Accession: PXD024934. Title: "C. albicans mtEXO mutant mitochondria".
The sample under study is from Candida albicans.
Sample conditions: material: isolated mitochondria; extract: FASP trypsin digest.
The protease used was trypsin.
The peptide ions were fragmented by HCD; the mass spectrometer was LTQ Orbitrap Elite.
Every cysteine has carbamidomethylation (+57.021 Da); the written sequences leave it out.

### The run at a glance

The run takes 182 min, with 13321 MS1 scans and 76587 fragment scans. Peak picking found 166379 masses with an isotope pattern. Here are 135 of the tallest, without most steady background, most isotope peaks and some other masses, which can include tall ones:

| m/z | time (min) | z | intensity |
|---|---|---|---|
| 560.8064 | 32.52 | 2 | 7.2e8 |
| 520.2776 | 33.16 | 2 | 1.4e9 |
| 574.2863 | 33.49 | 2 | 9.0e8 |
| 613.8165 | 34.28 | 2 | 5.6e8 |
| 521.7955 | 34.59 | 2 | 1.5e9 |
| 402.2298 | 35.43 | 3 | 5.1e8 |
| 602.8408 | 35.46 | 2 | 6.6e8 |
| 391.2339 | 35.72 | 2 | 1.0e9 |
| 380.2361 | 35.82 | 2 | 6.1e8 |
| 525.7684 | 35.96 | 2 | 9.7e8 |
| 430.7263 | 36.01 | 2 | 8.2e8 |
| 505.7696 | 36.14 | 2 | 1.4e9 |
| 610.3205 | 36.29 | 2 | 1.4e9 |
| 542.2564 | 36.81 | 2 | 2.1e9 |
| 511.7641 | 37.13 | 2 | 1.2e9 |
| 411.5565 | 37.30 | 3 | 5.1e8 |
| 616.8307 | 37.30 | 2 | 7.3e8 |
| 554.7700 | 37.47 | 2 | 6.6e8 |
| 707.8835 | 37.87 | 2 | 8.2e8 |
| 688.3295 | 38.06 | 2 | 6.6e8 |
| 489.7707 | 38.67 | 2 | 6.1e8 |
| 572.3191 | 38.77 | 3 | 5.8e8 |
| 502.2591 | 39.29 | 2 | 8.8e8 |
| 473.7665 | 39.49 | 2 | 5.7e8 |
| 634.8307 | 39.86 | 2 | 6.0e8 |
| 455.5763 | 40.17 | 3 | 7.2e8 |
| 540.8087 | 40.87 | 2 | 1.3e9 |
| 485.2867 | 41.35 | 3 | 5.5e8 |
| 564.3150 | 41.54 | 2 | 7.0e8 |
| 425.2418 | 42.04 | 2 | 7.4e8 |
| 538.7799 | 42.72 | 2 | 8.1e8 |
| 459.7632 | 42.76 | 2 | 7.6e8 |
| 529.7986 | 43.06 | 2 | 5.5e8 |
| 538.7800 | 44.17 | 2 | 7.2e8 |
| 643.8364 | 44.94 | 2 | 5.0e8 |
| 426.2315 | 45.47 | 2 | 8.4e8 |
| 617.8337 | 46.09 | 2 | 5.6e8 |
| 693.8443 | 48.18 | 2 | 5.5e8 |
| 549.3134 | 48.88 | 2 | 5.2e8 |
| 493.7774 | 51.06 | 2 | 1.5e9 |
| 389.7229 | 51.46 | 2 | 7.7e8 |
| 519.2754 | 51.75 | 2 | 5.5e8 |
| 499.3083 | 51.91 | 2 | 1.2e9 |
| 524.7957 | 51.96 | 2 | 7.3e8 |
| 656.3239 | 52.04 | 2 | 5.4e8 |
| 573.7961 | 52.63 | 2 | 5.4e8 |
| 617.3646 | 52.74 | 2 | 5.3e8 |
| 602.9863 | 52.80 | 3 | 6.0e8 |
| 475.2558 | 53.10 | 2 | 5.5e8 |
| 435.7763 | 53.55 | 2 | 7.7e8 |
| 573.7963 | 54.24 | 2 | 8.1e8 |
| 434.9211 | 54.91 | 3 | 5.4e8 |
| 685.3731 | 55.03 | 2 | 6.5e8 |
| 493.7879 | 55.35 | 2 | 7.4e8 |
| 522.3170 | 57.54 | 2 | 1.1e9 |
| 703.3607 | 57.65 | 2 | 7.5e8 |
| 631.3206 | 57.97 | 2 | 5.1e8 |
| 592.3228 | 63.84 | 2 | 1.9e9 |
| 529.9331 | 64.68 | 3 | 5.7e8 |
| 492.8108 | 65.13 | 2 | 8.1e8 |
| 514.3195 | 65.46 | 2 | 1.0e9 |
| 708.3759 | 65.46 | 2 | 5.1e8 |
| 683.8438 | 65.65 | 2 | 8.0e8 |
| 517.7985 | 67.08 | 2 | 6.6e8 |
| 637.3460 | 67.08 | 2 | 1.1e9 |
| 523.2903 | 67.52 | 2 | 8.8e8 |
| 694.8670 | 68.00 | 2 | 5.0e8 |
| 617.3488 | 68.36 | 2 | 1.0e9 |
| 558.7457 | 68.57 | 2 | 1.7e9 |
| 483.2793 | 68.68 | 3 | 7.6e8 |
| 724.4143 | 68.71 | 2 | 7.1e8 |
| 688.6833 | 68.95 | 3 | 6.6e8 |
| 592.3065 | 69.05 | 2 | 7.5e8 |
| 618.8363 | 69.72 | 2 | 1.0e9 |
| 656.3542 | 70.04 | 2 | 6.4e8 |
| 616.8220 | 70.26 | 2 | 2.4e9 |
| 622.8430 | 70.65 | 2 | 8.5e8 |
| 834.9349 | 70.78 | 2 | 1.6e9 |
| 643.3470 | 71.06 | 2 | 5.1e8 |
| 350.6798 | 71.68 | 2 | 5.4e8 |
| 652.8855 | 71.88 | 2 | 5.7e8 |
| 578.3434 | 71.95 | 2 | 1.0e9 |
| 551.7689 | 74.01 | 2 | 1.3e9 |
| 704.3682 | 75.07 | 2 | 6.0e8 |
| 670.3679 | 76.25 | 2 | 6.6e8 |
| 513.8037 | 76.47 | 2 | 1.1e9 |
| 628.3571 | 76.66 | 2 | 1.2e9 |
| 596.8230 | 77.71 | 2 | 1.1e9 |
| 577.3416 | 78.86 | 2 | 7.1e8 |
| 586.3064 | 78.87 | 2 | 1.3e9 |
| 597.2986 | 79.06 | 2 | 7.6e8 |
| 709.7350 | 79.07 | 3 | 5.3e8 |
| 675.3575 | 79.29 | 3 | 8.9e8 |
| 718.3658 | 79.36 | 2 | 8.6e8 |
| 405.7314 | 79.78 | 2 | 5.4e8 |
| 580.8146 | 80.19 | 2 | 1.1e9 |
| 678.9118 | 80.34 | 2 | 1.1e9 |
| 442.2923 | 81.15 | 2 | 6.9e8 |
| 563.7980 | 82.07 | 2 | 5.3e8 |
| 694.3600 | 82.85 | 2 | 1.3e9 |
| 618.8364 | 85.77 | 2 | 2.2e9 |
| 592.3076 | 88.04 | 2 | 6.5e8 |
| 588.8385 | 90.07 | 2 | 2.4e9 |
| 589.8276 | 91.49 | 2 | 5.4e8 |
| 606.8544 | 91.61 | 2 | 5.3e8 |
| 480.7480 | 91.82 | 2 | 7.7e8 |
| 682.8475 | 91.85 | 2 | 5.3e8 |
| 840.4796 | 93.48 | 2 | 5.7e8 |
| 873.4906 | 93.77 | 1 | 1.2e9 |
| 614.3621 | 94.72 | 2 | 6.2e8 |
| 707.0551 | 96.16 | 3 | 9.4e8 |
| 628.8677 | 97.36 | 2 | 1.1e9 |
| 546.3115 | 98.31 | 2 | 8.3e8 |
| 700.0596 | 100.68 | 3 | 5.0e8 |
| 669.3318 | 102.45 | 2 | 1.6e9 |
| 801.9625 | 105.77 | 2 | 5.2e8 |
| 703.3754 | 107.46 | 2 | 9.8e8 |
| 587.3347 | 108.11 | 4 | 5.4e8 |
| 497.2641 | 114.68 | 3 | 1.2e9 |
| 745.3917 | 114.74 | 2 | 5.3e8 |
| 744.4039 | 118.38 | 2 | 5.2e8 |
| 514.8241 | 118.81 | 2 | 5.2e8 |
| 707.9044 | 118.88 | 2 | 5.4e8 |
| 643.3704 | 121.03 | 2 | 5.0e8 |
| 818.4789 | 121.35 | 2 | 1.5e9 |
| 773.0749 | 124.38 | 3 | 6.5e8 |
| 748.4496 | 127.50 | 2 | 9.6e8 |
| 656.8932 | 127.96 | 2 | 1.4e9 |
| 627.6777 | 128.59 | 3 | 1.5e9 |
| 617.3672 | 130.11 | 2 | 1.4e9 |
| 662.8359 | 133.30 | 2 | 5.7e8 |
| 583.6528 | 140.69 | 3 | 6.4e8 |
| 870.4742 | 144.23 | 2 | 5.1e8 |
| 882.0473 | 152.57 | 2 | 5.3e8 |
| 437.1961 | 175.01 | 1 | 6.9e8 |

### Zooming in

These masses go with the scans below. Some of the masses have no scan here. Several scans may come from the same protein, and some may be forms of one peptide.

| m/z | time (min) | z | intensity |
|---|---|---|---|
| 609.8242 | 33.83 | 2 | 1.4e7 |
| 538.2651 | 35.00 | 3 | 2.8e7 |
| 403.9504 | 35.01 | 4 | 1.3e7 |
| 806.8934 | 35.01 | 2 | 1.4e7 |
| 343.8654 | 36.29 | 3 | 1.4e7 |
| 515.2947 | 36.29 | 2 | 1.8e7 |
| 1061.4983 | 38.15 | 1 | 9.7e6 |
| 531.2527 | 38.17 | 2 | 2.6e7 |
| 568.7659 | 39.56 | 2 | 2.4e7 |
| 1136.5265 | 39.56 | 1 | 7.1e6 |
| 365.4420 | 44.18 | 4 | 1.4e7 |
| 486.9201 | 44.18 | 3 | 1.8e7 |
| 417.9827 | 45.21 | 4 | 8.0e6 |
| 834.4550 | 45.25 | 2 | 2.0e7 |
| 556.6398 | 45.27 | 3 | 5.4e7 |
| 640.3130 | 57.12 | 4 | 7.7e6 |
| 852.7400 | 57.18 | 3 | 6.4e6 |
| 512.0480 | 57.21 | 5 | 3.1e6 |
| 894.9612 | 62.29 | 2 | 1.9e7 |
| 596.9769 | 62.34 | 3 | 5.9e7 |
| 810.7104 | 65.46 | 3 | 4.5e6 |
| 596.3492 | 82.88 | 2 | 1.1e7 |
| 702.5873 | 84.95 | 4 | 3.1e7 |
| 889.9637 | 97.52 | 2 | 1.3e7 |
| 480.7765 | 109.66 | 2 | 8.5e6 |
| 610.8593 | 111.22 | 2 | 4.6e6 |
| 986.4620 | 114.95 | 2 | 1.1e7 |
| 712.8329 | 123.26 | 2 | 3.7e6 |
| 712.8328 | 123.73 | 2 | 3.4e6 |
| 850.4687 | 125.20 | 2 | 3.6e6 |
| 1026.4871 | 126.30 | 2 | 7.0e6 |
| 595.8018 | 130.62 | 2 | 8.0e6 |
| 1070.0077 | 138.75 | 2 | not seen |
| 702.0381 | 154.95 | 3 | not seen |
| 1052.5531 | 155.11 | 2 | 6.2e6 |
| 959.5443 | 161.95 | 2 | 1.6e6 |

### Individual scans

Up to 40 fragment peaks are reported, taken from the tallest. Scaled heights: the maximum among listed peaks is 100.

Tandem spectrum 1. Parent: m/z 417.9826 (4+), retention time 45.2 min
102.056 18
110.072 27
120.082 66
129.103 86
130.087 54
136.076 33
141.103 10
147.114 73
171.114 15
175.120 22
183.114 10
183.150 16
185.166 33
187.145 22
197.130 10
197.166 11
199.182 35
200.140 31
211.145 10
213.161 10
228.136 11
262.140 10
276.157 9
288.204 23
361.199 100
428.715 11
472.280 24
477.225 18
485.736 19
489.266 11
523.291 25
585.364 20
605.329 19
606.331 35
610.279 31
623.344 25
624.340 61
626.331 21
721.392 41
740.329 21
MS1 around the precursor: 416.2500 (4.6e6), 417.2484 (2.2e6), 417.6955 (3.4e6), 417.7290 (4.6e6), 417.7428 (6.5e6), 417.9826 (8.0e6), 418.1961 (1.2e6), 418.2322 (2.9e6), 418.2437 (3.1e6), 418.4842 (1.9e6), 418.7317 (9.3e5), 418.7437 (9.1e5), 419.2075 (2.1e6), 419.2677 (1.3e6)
What each peak is: 102.056: imm E | 110.072: imm H | 129.103: y1-18 | 130.087: y1-17 | 147.114: y1 | 428.715: y7^2+ | 472.280: b4 | 477.225: y8-17^2+ | 485.736: y8^2+ | 489.266: y4 | 585.364: b5 | 626.331: y5
Top hit: KLTEIINTEHENVK at M+1
Reliability: firm, 99%

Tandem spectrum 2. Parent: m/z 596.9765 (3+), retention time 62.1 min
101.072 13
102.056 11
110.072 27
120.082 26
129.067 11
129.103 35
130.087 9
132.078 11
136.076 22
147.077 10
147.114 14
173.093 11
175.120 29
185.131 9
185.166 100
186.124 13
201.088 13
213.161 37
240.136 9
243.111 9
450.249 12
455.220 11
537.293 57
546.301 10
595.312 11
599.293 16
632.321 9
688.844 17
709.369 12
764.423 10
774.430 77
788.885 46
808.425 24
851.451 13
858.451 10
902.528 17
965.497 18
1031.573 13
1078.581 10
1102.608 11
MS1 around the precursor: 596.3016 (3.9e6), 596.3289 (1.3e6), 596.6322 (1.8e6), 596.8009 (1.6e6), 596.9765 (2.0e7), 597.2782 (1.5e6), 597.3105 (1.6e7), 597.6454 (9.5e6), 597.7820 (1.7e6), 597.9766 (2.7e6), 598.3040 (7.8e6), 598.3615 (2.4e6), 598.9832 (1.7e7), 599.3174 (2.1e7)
What each peak is: 101.072: imm Q | 102.056: imm E | 120.082: imm F | 173.093: internal AE-28 | 175.120: y1 | 185.166: a2 | 201.088: internal AE | 213.161: b2 | 450.249: y3 | 546.301: y4-17 | 688.844: y11^2+ | 774.430: y6 | 788.885: y13^2+ | 902.528: y7 | 1031.573: y8 | 1102.608: y9
Top hit: LVAENCAEKPNIFQR
Reliability: firm, 99%

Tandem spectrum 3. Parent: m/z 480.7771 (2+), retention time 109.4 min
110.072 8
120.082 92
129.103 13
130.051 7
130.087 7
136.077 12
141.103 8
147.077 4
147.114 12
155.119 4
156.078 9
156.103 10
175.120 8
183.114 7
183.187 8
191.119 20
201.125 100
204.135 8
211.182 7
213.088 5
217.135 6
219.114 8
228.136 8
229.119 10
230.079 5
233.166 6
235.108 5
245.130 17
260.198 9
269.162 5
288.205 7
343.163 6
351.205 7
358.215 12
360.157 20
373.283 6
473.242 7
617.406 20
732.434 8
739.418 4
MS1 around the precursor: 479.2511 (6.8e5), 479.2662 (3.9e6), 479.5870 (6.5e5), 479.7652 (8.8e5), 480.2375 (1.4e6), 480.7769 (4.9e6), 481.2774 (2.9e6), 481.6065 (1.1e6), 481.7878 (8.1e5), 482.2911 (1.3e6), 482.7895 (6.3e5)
What each peak is: 120.082: imm F | 129.103: y1-18 | 130.087: y1-17 | 147.114: y1 | 201.125: a2 | 213.088: internal DP | 217.135: internal PF-28 | 229.119: b2 | 245.130: internal PF | 260.198: y2 | 358.215: internal PFI | 360.157: internal DPF | 373.283: y3 | 473.242: internal IDPF | 617.406: y5 | 732.434: y6
Top hit: DIDPFILK
Reliability: firm, 99%

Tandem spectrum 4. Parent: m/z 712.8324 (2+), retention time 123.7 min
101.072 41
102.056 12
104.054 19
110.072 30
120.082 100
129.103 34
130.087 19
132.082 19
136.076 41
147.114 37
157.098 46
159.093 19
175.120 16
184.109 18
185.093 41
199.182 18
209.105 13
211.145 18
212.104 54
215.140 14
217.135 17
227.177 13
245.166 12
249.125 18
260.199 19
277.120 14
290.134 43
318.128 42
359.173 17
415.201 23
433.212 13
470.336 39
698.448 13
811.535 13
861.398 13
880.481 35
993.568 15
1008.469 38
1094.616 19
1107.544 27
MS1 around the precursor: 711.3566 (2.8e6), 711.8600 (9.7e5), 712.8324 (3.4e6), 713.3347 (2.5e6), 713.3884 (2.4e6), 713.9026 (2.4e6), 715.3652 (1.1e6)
What each peak is: 102.056: imm E | 104.054: imm M | 120.082: imm F | 159.093: imm W | 175.120: y1 | 290.134: a2 | 318.128: b2 | 861.398: y7 | 1008.469: y8 | 1107.544: y9
Top hit: MWVFEEEIEGR
Reliability: good, 90%
Likely also present: SPFTISYLEQLK/2 at m/z 713.39, with 147.114: y1 | 185.093: b2 | 260.199: y2 | 433.212: b4 | 880.481: y7 | 993.568: y8 | 1094.616: y9

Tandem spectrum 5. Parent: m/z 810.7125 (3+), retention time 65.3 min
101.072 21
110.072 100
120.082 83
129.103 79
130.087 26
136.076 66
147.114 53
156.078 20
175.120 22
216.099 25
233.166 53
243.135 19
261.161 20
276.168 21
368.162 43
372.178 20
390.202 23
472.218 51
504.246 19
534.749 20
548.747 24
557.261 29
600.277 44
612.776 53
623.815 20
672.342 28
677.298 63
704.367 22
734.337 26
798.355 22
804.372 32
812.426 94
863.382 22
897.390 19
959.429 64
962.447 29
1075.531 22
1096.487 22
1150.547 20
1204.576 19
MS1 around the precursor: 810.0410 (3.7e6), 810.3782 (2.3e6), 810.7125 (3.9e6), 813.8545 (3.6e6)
What each peak is: 101.072: imm Q | 110.072: imm H | 120.082: imm F | 129.103: y1-18 | 130.087: y1-17 | 147.114: y1 | 243.135: internal EI | 372.178: internal EIE | 390.202: y3 | 472.218: b4 | 504.246: y4 | 548.747: b9^2+ | 600.277: b5 | 612.776: b10^2+ | 677.298: b11^2+ | 704.367: y6 | 798.355: b13^2+ | 804.372: prec-17^3+ | 897.390: b15-18^2+ | 959.429: b8 | 962.447: y8 | 1075.531: y9 | 1096.487: b9 | 1204.576: y10
Top hit: AREDQPFDHQEIEESLNNEK at M+2
Reliability: firm, 99%

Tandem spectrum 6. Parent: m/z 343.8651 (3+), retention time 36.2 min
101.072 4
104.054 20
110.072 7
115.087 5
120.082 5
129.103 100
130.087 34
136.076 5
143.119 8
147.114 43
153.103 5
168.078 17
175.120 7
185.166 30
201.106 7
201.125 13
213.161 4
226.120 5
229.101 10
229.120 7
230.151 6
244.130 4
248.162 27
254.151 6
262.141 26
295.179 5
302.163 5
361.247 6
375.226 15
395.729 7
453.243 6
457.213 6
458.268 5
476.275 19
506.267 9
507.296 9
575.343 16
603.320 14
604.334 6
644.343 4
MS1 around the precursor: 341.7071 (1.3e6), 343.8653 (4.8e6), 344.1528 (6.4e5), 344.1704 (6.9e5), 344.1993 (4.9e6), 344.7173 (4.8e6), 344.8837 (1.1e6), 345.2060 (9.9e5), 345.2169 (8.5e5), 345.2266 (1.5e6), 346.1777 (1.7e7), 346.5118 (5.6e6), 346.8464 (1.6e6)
What each peak is: 101.072: a1 | 104.054: imm M | 129.103: y1-18 | 130.087: y1-17 | 147.114: y1 | 168.078: b2-18 | 244.130: y2-18 | 254.151: b5-17^2+ | 262.141: y2 | 302.163: y5^2+ | 375.226: y3 | 457.213: internal PMLD | 506.267: y4 | 507.296: b5-17 | 603.320: y5
Top hit: QGIKPMLDK
Reliability: firm, 99%

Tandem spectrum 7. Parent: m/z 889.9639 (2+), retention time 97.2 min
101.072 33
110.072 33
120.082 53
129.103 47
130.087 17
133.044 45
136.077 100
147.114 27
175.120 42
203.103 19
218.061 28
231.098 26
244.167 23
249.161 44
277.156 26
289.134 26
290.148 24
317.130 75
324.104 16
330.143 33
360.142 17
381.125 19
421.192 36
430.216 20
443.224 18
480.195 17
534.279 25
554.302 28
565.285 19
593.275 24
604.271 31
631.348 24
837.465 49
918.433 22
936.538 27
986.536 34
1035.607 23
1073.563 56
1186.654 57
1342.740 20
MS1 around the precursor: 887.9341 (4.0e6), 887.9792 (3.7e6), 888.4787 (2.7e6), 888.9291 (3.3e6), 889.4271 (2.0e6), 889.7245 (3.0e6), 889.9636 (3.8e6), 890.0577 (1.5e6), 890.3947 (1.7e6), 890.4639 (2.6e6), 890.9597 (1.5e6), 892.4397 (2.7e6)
What each peak is: 129.103: y1-18 | 130.087: y1-17 | 133.044: imm C(cam) | 136.077: imm Y | 147.114: y1 | 249.161: a2 | 277.156: b2 | 317.130: internal CGV | 330.143: internal SGAN | 381.125: internal YCG | 430.216: internal CGVL | 480.195: internal YCGV | 565.285: a5 | 593.275: b5 | 631.348: y6 | 986.536: y10 | 1073.563: y11 | 1186.654: y12 | 1342.740: y14
Top hit: IYCGVLSGANIANEVAK
Reliability: good, 90%

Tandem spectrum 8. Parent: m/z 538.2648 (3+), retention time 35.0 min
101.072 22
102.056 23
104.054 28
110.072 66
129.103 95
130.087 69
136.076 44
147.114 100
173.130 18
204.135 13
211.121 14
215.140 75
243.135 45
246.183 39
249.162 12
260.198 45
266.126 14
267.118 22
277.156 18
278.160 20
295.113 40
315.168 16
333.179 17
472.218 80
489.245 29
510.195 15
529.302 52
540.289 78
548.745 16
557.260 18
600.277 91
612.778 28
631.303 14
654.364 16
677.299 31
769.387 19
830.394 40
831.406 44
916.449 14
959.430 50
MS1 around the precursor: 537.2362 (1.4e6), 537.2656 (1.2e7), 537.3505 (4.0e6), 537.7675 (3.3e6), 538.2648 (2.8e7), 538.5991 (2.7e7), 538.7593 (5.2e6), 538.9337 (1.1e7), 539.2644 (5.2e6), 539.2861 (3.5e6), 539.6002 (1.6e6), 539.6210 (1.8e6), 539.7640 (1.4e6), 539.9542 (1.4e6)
What each peak is: 101.072: imm Q | 102.056: imm E | 110.072: imm H | 129.103: y1-18 | 130.087: y1-17 | 147.114: y1 | 211.121: b2-17 | 215.140: internal EI-28 | 243.135: internal EI | 260.198: y2 | 266.126: internal HQ | 472.218: b4 | 510.195: internal DHQE | 548.745: b9^2+ | 600.277: b5 | 612.778: b10^2+ | 654.364: y5 | 677.299: b11^2+ | 769.387: y6 | 916.449: y7 | 959.430: b8
Top hit: AREDQPFDHQEIK
Reliability: firm, 99%

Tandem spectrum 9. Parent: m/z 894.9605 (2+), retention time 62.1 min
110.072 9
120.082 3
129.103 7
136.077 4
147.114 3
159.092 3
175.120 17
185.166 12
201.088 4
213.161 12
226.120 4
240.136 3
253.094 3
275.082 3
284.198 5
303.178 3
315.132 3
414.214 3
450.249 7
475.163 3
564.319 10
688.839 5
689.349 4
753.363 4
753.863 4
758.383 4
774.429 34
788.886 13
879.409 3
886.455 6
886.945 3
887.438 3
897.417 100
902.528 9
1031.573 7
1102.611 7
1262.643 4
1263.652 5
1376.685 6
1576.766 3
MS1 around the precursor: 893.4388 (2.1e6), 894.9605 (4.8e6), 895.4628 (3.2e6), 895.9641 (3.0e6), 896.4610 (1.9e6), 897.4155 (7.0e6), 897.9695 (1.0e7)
Same neutral mass as scan 2, at another charge and at about the same time. Shared peaks include scan 2's y1, y3, y6, y7, y8, y9, y11^2+ and y13^2+.
What each peak is: 120.082: imm F | 175.120: y1 | 185.166: a2 | 201.088: internal AE | 213.161: b2 | 275.082: internal NC | 284.198: b3 | 303.178: y2 | 315.132: internal AEN | 450.249: y3 | 475.163: internal AENC | 688.839: y11^2+ | 753.363: y12^2+ | 753.863: y12^2+ isotope | 774.429: y6 | 788.886: y13^2+ | 886.455: prec-17^2+ | 902.528: y7 | 1031.573: y8 | 1102.611: y9 | 1262.643: y10 | 1263.652: y10 isotope | 1376.685: y11 | 1576.766: y13
Top hit: LVAENCAEKPNIFQR
Reliability: firm, 99%

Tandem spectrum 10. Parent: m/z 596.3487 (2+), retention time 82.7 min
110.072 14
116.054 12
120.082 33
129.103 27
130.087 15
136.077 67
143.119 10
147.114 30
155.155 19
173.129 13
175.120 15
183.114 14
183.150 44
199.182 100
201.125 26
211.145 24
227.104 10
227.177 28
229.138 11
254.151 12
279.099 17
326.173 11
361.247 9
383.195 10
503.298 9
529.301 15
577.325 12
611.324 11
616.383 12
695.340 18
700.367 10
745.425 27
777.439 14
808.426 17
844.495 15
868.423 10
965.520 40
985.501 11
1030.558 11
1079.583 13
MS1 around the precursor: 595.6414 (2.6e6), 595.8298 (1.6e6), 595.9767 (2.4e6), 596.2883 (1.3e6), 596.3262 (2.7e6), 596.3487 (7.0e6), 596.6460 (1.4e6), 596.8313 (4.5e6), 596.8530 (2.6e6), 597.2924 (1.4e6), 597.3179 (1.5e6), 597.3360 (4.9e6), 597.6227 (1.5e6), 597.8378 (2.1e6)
What each peak is: 129.103: y1-18 | 130.087: y1-17 | 147.114: y1 | 199.182: a2 | 227.177: b2 | 361.247: y3 | 577.325: y5 | 777.439: y7 | 965.520: y9
Top hit: LLSTSITDTLK
Reliability: firm, 99%

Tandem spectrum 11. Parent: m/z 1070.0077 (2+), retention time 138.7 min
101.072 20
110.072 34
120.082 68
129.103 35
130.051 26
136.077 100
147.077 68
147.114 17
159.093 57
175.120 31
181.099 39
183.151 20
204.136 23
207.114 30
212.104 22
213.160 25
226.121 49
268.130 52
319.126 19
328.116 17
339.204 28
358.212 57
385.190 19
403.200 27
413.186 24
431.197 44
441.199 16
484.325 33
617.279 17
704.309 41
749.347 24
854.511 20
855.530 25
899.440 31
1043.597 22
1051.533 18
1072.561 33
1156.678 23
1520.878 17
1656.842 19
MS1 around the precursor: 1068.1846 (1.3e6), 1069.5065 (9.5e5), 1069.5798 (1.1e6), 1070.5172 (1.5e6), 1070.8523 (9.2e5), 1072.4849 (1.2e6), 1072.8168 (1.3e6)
What each peak is: 101.072: imm Q | 120.082: imm F | 130.051: y1-17 | 136.077: imm Y | 147.077: y1 | 213.160: b2 | 319.126: y3 | 339.204: internal PQL | 358.212: b3-18 | 899.440: y8
Top hit: VIYENGSVDDFPQLLEGDQ at M+1
Reliability: tentative, 40%
Other possibilities: none of these (tentative, 60%)

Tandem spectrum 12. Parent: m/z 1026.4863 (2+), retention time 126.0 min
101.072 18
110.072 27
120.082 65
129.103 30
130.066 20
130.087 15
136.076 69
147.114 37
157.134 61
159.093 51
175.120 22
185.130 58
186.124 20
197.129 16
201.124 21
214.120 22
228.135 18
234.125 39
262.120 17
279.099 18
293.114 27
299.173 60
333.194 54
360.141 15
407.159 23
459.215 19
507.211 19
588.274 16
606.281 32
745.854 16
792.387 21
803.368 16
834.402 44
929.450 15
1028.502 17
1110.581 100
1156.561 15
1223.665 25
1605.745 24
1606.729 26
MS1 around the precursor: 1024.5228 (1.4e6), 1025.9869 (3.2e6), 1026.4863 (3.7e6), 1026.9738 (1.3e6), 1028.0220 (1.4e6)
What each peak is: 101.072: imm Q | 136.076: imm Y | 175.120: y1 | 507.211: b4 | 588.274: y5-17
Top hit: YSQQSQYNQYRSNTQR at M+1
Reliability: speculative, 35%
Other possibilities: none of these (fair, 65%)

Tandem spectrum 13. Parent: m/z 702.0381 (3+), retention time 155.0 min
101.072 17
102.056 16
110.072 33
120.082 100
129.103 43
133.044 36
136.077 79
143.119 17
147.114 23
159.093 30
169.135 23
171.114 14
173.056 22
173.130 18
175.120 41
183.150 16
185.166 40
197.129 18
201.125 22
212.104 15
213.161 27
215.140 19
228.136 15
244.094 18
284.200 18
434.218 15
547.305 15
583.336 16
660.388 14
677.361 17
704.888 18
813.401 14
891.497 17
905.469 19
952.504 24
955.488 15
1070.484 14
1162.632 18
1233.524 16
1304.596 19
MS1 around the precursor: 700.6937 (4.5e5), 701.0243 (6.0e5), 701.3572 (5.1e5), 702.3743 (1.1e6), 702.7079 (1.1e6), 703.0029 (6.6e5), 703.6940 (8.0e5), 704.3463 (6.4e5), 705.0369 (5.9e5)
What each peak is: 102.056: imm E | 120.082: imm F | 133.044: imm C(cam) | 136.077: imm Y | 175.120: y1 | 185.166: a2 | 213.161: b2 | 434.218: y3 | 547.305: y4 | 660.388: y5 | 952.504: y7 | 1162.632: y9
Top hit: VIEGFNPNAPIYELLVCR
Reliability: good, 90%

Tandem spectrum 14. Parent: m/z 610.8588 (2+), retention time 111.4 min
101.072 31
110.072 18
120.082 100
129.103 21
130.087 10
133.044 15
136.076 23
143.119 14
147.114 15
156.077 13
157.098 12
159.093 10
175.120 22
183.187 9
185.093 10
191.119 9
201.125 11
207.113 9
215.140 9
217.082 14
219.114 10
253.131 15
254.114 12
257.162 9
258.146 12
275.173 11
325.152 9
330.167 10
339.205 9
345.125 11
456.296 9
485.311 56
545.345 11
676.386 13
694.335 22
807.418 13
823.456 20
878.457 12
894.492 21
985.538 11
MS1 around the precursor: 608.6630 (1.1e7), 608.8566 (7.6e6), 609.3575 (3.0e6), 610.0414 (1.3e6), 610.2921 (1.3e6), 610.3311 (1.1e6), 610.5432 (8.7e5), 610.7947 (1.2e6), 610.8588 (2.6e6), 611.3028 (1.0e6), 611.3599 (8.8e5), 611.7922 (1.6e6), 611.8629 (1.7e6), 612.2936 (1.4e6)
What each peak is: 101.072: imm Q | 120.082: imm F | 129.103: y1-18 | 130.087: y1-17 | 147.114: y1 | 207.113: a2 | 257.162: y2-18 | 258.146: y2-17 | 275.173: y2 | 339.205: internal PLQ | 485.311: y4
Top hit: FSQFLIPLQK
Reliability: good, 90%

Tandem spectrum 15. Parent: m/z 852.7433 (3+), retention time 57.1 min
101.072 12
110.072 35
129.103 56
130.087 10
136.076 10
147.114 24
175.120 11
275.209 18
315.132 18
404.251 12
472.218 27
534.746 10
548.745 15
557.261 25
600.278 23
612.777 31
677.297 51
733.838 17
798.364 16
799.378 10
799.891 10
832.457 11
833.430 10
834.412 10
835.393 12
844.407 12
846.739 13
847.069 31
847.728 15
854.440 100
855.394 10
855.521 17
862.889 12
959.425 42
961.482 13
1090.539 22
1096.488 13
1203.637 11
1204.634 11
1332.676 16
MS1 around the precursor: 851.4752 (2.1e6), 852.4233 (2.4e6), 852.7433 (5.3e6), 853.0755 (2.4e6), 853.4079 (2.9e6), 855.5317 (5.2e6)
What each peak is: 101.072: imm Q | 110.072: imm H | 129.103: y1-18 | 130.087: y1-17 | 147.114: y1 | 275.209: y2 | 404.251: y3 | 472.218: b4 | 548.745: b9^2+ | 600.278: b5 | 612.777: b10^2+ | 677.297: b11^2+ | 733.838: b12^2+ | 798.364: b13^2+ | 832.457: y7 | 844.407: b7 | 846.739: prec-18^3+ | 847.069: prec-17^3+ | 862.889: b14^2+ | 959.425: b8 | 1090.539: y9 | 1096.488: b9 | 1203.637: y10 | 1204.634: y10 isotope | 1332.676: y11
Top hit: AREDQPFDHQEIEESLNNEKK
Reliability: firm, 99%

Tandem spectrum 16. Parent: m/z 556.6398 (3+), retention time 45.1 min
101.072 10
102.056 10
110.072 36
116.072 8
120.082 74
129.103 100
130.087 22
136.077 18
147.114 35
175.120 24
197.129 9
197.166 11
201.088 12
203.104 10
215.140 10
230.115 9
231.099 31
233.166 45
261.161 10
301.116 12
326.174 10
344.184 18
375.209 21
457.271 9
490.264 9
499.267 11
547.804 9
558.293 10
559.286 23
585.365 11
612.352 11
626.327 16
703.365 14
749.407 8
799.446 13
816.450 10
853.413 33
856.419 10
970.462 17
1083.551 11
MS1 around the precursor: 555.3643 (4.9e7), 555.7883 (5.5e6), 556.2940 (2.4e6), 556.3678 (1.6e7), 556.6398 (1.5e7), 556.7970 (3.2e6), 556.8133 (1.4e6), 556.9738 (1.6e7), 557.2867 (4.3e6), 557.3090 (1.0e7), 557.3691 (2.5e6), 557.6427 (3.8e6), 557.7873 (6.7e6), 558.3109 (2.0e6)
What each peak is: 102.056: imm E | 110.072: imm H | 129.103: y1-18 | 130.087: y1-17 | 147.114: y1 | 326.174: internal LTE-18 | 344.184: internal LTE | 457.271: b8^2+ | 585.365: b5 | 626.327: y5 | 703.365: b12-17^2+ | 856.419: y7 | 970.462: y8 | 1083.551: y9
Top hit: KLTEIINTEHENVK
Reliability: good, 90%

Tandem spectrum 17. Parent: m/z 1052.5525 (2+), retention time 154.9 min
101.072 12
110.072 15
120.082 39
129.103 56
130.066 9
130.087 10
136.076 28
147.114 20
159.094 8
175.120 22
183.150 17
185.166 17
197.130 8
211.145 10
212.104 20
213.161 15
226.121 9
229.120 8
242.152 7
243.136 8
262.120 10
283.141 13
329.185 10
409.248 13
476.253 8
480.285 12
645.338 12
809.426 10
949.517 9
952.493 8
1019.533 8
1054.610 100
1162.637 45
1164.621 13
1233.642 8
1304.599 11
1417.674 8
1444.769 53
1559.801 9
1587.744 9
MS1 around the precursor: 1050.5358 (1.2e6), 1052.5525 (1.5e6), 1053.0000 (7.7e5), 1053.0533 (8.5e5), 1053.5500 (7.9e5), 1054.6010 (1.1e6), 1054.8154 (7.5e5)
The same neutral mass as scan 13, in a different charge state and at about the same time. The peaks in common include that scan's b2, y1, y7 and y9.
What each peak is: 120.082: imm F | 136.076: imm Y | 175.120: y1 | 185.166: a2 | 213.161: b2 | 283.141: internal PNA | 952.493: y7 | 1162.637: y9 | 1444.769: y12
Top hit: VIEGFNPNAPIYELLVCR
Reliability: good, 90%

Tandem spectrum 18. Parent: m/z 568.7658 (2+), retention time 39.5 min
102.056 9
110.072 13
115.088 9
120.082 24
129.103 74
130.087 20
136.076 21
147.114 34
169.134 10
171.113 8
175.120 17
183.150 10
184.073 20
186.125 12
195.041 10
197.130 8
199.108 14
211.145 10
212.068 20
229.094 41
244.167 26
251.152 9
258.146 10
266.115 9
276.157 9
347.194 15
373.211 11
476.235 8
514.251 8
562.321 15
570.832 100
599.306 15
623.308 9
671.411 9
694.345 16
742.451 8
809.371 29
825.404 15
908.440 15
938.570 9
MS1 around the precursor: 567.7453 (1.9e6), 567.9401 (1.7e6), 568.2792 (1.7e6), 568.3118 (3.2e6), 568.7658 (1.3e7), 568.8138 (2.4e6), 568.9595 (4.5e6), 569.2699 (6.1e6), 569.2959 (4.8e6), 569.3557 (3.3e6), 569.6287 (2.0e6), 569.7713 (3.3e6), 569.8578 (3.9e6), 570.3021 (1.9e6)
What each peak is: 102.056: imm E | 120.082: imm F | 129.103: y1-18 | 130.087: y1-17 | 147.114: y1 | 212.068: b2-17 | 229.094: b2 | 258.146: y2-18 | 276.157: y2 | 347.194: y3 | 476.235: y4 | 623.308: y5 | 694.345: y6 | 809.371: y7 | 908.440: y8
Top hit: NNVDAFEAEK
Reliability: firm, 99%

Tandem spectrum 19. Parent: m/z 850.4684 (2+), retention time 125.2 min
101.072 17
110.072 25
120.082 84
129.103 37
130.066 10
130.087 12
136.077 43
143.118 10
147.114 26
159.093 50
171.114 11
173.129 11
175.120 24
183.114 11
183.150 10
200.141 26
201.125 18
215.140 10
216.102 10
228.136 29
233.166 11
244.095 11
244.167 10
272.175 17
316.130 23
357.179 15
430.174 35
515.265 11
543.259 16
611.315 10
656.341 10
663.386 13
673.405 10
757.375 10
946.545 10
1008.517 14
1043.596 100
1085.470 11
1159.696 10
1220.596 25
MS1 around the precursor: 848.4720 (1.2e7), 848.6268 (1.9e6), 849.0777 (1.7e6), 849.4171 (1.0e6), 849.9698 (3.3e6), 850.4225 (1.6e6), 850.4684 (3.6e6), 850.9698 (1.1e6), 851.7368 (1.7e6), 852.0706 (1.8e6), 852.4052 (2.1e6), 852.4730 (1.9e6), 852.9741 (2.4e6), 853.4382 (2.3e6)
What each peak is: 101.072: imm Q | 129.103: y1-18 | 130.087: y1-17 | 136.077: imm Y | 143.118: internal GI-28 | 147.114: y1 | 159.093: imm W | 171.114: internal GI | 200.141: y2-18 | 201.125: y2-17 | 228.136: internal NL | 244.095: internal EN | 316.130: b2 | 357.179: internal ENL | 430.174: b3 | 515.265: a4 | 543.259: b4 | 656.341: b5 | 946.545: y9 | 1043.596: y10
Top hit: WENLLPPIQGGIYAK at M+1
Reliability: good, 90%

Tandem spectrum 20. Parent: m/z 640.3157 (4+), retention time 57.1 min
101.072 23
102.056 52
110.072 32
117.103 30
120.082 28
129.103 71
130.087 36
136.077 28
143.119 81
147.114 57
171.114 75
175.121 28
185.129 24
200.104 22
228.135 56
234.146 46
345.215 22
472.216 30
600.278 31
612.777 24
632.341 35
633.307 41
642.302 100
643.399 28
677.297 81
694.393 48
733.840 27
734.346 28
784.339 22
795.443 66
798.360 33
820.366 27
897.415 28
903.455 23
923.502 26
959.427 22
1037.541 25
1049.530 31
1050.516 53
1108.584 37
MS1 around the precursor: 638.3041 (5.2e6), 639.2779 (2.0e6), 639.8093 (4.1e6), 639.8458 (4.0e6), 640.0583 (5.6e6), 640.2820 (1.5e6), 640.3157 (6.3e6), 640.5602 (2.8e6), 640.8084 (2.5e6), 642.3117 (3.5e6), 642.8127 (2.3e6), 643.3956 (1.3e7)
What each peak is: 101.072: imm Q | 102.056: imm E | 110.072: imm H | 120.082: imm F | 129.103: y1-18 | 130.087: y1-17 | 147.114: y1 | 472.216: b4 | 600.278: b5 | 612.777: b10^2+ | 632.341: y5 | 642.302: b16^3+ | 677.297: b11^2+ | 733.840: b12^2+ | 734.346: b12^2+ isotope | 798.360: b13^2+ | 959.427: b8
Top hit: AREDQPFDHQEIEESLNNEKK at M+2
Reliability: good, 90%

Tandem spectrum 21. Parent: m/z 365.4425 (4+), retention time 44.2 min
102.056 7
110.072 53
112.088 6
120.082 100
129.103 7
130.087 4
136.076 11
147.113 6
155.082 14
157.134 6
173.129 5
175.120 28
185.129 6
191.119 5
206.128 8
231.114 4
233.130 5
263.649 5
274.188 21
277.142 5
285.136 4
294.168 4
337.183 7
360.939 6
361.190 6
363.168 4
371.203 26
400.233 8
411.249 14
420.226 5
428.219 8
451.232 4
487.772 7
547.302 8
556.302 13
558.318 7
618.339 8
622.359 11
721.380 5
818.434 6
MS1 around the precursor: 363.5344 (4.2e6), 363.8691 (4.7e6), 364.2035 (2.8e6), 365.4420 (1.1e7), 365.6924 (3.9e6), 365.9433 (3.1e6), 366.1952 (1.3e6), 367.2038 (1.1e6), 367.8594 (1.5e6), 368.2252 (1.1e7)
What each peak is: 102.056: a1 | 110.072: imm H | 112.088: imm R-17 | 120.082: imm F | 136.076: imm Y | 175.120: y1 | 206.128: y3^2+ | 274.188: y2 | 285.136: internal FH | 294.168: internal HR | 360.939: prec-18^4+ | 361.190: prec-18^4+ isotope | 371.203: y8^3+ | 411.249: y3 | 420.226: y9^3+ | 487.772: y7^2+ | 556.302: y8^2+ | 558.318: y4 | 721.380: y5 | 818.434: y6
Top hit: EAFHRPYFHVR
Reliability: firm, 99%

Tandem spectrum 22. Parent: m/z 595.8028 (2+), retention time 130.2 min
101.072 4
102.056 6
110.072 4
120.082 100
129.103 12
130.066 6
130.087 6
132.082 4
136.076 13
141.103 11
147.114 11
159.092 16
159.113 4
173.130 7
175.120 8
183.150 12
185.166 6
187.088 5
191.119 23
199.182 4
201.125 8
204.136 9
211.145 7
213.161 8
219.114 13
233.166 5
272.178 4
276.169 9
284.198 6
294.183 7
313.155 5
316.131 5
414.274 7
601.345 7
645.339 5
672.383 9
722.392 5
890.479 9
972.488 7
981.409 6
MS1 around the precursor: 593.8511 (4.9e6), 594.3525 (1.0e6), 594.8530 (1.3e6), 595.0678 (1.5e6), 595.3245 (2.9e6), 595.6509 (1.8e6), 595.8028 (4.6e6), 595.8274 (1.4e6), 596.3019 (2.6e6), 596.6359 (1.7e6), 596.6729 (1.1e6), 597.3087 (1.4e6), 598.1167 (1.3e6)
What each peak is: 102.056: imm E | 120.082: imm F | 129.103: y1-18 | 130.087: y1-17 | 136.076: imm Y | 147.114: y1 | 159.092: imm W | 191.119: a2 | 219.114: b2 | 294.183: y2 | 316.131: internal WE | 722.392: y5 | 972.488: y7
Top hit: FASYWELFK
Reliability: firm, 99%

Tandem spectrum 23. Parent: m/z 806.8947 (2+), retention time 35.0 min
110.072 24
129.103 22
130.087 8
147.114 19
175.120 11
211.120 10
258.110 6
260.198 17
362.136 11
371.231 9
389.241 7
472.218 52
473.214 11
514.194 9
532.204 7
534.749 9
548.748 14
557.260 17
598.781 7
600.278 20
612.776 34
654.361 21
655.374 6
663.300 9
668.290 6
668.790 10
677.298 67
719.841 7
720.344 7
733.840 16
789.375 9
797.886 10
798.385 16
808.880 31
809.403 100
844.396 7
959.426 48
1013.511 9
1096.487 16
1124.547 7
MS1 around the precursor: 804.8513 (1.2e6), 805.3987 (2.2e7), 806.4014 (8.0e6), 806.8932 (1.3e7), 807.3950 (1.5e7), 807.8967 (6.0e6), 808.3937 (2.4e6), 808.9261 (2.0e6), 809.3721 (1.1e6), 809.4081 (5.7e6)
The same neutral mass as scan 8, in a different charge state and at about the same time. Shared peaks include that scan's b5, b8, b9^2+, b10^2+, b11^2+, y1, y2 and y5.
What each peak is: 110.072: imm H | 129.103: y1-18 | 130.087: y1-17 | 147.114: y1 | 211.120: b2-17 | 258.110: internal QE | 260.198: y2 | 371.231: y3-18 | 389.241: y3 | 472.218: b4 | 548.748: b9^2+ | 600.278: b5 | 612.776: b10^2+ | 654.361: y5 | 668.290: b11-18^2+ | 668.790: b11-17^2+ | 677.298: b11^2+ | 733.840: b12^2+ | 797.886: prec-18^2+ | 798.385: prec-17^2+ | 844.396: b7 | 959.426: b8 | 1013.511: y8 | 1096.487: b9 | 1124.547: y9-17
Top hit: AREDQPFDHQEIK
Reliability: firm, 99%

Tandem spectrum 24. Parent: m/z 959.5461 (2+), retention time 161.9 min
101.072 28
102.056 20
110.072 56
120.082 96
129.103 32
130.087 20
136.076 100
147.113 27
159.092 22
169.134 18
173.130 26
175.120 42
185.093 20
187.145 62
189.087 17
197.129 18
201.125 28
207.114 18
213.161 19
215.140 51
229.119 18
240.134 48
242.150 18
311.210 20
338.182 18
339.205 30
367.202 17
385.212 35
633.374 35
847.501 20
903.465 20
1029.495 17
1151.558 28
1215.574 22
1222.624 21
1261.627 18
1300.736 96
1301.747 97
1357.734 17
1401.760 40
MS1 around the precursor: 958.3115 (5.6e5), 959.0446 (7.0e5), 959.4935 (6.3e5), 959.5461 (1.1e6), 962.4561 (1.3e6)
What each peak is: 101.072: imm Q | 120.082: imm F | 175.120: y1 | 187.145: a2 | 197.129: b2-18 | 215.140: b2 | 385.212: b4-18 | 633.374: y5 | 847.501: y7 | 1300.736: y11 | 1301.747: y11 isotope | 1401.760: y12
Top hit: TLSTLTPDQLLTPFLTR at M+1
Reliability: good, 90%

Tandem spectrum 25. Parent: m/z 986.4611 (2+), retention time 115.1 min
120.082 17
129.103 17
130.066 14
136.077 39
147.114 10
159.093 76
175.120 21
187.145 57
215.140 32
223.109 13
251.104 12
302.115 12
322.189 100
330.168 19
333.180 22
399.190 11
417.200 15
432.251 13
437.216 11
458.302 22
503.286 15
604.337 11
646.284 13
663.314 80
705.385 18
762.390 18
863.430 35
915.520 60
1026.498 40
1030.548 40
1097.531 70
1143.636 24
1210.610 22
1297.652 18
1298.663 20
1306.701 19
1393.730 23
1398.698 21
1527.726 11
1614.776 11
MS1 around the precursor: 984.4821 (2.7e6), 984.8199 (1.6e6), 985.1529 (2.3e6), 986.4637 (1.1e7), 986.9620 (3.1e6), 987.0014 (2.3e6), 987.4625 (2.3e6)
What each peak is: 120.082: imm F | 136.077: imm Y | 159.093: imm W | 175.120: y1 | 322.189: y2 | 437.216: y3 | 646.284: y5-17 | 663.314: y5 | 762.390: y6 | 863.430: y7 | 1026.498: y8 | 1097.531: y9 | 1210.610: y10 | 1297.652: y11 | 1298.663: y11 isotope | 1398.698: y12 | 1614.776: y14
Top hit: GNWSETSIAYTVPEDFR
Reliability: firm, 99%
Likely also present: TLDSYSYIDPITTAVGEK/2 at m/z 987.00, with 147.114: y1 | 215.140: b2 | 330.168: b3 | 333.180: y3 | 417.200: b4 | 432.251: y4 | 503.286: y5 | 604.337: y6 | 705.385: y7 | 915.520: y9 | 1030.548: y10 | 1143.636: y11 | 1306.701: y12 | 1393.730: y13

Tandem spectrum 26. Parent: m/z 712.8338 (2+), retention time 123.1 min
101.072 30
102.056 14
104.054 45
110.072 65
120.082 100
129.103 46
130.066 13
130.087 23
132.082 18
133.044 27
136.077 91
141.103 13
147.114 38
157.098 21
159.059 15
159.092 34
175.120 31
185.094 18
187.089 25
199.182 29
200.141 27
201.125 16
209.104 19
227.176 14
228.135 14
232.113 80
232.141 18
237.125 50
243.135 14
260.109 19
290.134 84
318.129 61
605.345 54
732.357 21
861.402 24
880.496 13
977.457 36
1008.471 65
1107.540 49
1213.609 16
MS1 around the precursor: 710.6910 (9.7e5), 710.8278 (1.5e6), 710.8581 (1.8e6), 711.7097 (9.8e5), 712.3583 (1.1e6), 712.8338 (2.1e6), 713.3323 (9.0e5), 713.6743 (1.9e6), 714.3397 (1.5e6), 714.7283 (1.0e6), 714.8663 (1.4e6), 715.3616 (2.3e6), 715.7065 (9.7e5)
The same precursor as scan 4. Shared peaks include scan 4's b2, y1, y7, y8 and y9.
What each peak is: 102.056: imm E | 104.054: imm M | 120.082: imm F | 159.092: imm W | 175.120: y1 | 232.141: y2 | 290.134: a2 | 318.129: b2 | 732.357: y6 | 861.402: y7 | 1008.471: y8 | 1107.540: y9
Top hit: MWVFEEEIEGR
Reliability: firm, 99%

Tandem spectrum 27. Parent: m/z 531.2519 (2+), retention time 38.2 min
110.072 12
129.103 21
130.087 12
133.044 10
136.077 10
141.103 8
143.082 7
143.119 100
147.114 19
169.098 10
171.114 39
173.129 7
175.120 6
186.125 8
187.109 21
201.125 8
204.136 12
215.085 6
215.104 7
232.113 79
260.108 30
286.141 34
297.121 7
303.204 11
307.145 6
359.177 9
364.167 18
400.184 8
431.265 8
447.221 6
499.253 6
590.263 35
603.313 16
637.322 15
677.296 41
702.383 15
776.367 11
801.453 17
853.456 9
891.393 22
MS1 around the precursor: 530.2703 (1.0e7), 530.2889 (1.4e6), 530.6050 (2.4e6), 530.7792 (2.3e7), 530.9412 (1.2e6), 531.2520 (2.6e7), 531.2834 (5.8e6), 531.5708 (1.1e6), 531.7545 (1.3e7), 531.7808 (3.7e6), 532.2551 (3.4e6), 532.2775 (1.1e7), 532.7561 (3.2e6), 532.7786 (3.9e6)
What each peak is: 129.103: y1-18 | 130.087: y1-17 | 133.044: imm C(cam) | 143.119: a2 | 147.114: y1 | 169.098: internal VS-18 | 171.114: b2 | 187.109: internal VS | 215.104: internal DV | 286.141: b3 | 307.145: y2 | 364.167: y3 | 590.263: y5 | 677.296: y6 | 776.367: y7 | 891.393: y8
Top hit: GLDVSPEGCK
Reliability: firm, 99%
Likely also present: CVVVGDGAVGK/2 at m/z 530.78, with 204.136: y2 | 260.108: b2 | 303.204: y3 | 359.177: b3 | 431.265: y5 | 603.313: y7 | 702.383: y8 | 801.453: y9

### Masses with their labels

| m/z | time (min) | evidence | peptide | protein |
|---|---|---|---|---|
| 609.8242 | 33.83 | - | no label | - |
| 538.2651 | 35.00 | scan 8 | AREDQPFDHQEIK | a variant or close relative of MDM35 |
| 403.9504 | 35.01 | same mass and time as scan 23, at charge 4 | AREDQPFDHQEIK | a variant or close relative of MDM35 |
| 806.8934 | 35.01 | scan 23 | AREDQPFDHQEIK | a variant or close relative of MDM35 |
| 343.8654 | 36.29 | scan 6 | QGIKPMLDK | MDM35 |
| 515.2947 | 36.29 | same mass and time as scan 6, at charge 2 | QGIKPMLDK | MDM35 |
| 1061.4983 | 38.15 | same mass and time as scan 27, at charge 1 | GLDVSPEGCK | GPD2 |
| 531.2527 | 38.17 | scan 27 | GLDVSPEGCK | GPD2 |
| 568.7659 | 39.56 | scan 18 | NNVDAFEAEK | GPD2 |
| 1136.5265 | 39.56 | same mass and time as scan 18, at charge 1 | NNVDAFEAEK | GPD2 |
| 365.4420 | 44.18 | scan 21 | EAFHRPYFHVR | GPD2 |
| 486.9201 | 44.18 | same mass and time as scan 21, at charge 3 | EAFHRPYFHVR | GPD2 |
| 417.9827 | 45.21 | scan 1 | KLTEIINTEHENVK at M+1 | GPD2 |
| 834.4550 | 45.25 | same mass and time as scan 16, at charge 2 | KLTEIINTEHENVK | GPD2 |
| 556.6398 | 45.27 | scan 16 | KLTEIINTEHENVK | GPD2 |
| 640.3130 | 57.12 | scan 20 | AREDQPFDHQEIEESLNNEKK at M+2 | MDM35 |
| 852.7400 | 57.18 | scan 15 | AREDQPFDHQEIEESLNNEKK | MDM35 |
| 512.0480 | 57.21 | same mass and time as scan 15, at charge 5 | AREDQPFDHQEIEESLNNEKK | MDM35 |
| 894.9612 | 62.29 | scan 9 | LVAENCAEKPNIFQR | GPD2 |
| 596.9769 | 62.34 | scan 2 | LVAENCAEKPNIFQR | GPD2 |
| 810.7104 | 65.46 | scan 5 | AREDQPFDHQEIEESLNNEK at M+2 | MDM35 |
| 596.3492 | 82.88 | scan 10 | LLSTSITDTLK | GPD2 |
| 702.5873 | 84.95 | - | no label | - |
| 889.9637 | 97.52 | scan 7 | IYCGVLSGANIANEVAK | GPD2 |
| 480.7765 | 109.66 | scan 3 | DIDPFILK | GPD2 |
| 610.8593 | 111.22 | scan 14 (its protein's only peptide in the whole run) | FSQFLIPLQK | SLD1 (rests on one peptide) |
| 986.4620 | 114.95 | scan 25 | GNWSETSIAYTVPEDFR | GPD2 |
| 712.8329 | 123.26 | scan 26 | MWVFEEEIEGR | GPD2 |
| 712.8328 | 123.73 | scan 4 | MWVFEEEIEGR | GPD2 |
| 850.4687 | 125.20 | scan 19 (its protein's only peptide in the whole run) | WENLLPPIQGGIYAK at M+1 | SLD1 (rests on one peptide) |
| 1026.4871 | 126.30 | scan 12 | YSQQSQYNQYRSNTQR at M+1 (only a guess) | - |
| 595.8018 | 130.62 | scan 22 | FASYWELFK | GPD2 |
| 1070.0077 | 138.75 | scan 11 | VIYENGSVDDFPQLLEGDQ at M+1 (only a guess) | GPD2, if the peptide is right |
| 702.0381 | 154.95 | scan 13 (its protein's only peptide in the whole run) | VIEGFNPNAPIYELLVCR | BUD2 (rests on one peptide) |
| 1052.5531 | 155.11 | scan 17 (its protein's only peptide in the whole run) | VIEGFNPNAPIYELLVCR | BUD2 (rests on one peptide) |
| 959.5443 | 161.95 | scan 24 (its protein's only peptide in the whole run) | TLSTLTPDQLLTPFLTR at M+1 | BUD2 (rests on one peptide) |

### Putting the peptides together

- Scans 1, 2, 3, 4, 7, 9, 10, 16, 18, 21, 22, 25, 26 and 27: 11 peptides of Glycerol-3-phosphate dehydrogenase [NAD(+)] 2 (GPD2, Q59W33). These scans cover residues 29-43, 47-71, 130-184, 189-207, 256-264 and 305-314 of its 371 residues. Scan 11 may belong here too.
- Scans 5, 6, 8, 15, 20 and 23: 4 peptides of Mitochondrial distribution and morphology protein 35 (MDM35, A0A8H6BZY9) or of its close relatives.
- Scans 13, 17 and 24: 2 peptides of GTPase activating protein BUD2 (BUD2, Q5A506). These scans cover residues 174-191 and 316-332 of its 1237 residues.
- Scans 14 and 19: 2 peptides of Delta 8-(E)-sphingolipid desaturase (SLD1, Q5AEK8). These scans cover residues 86-100 and 376-385 of its 584 residues.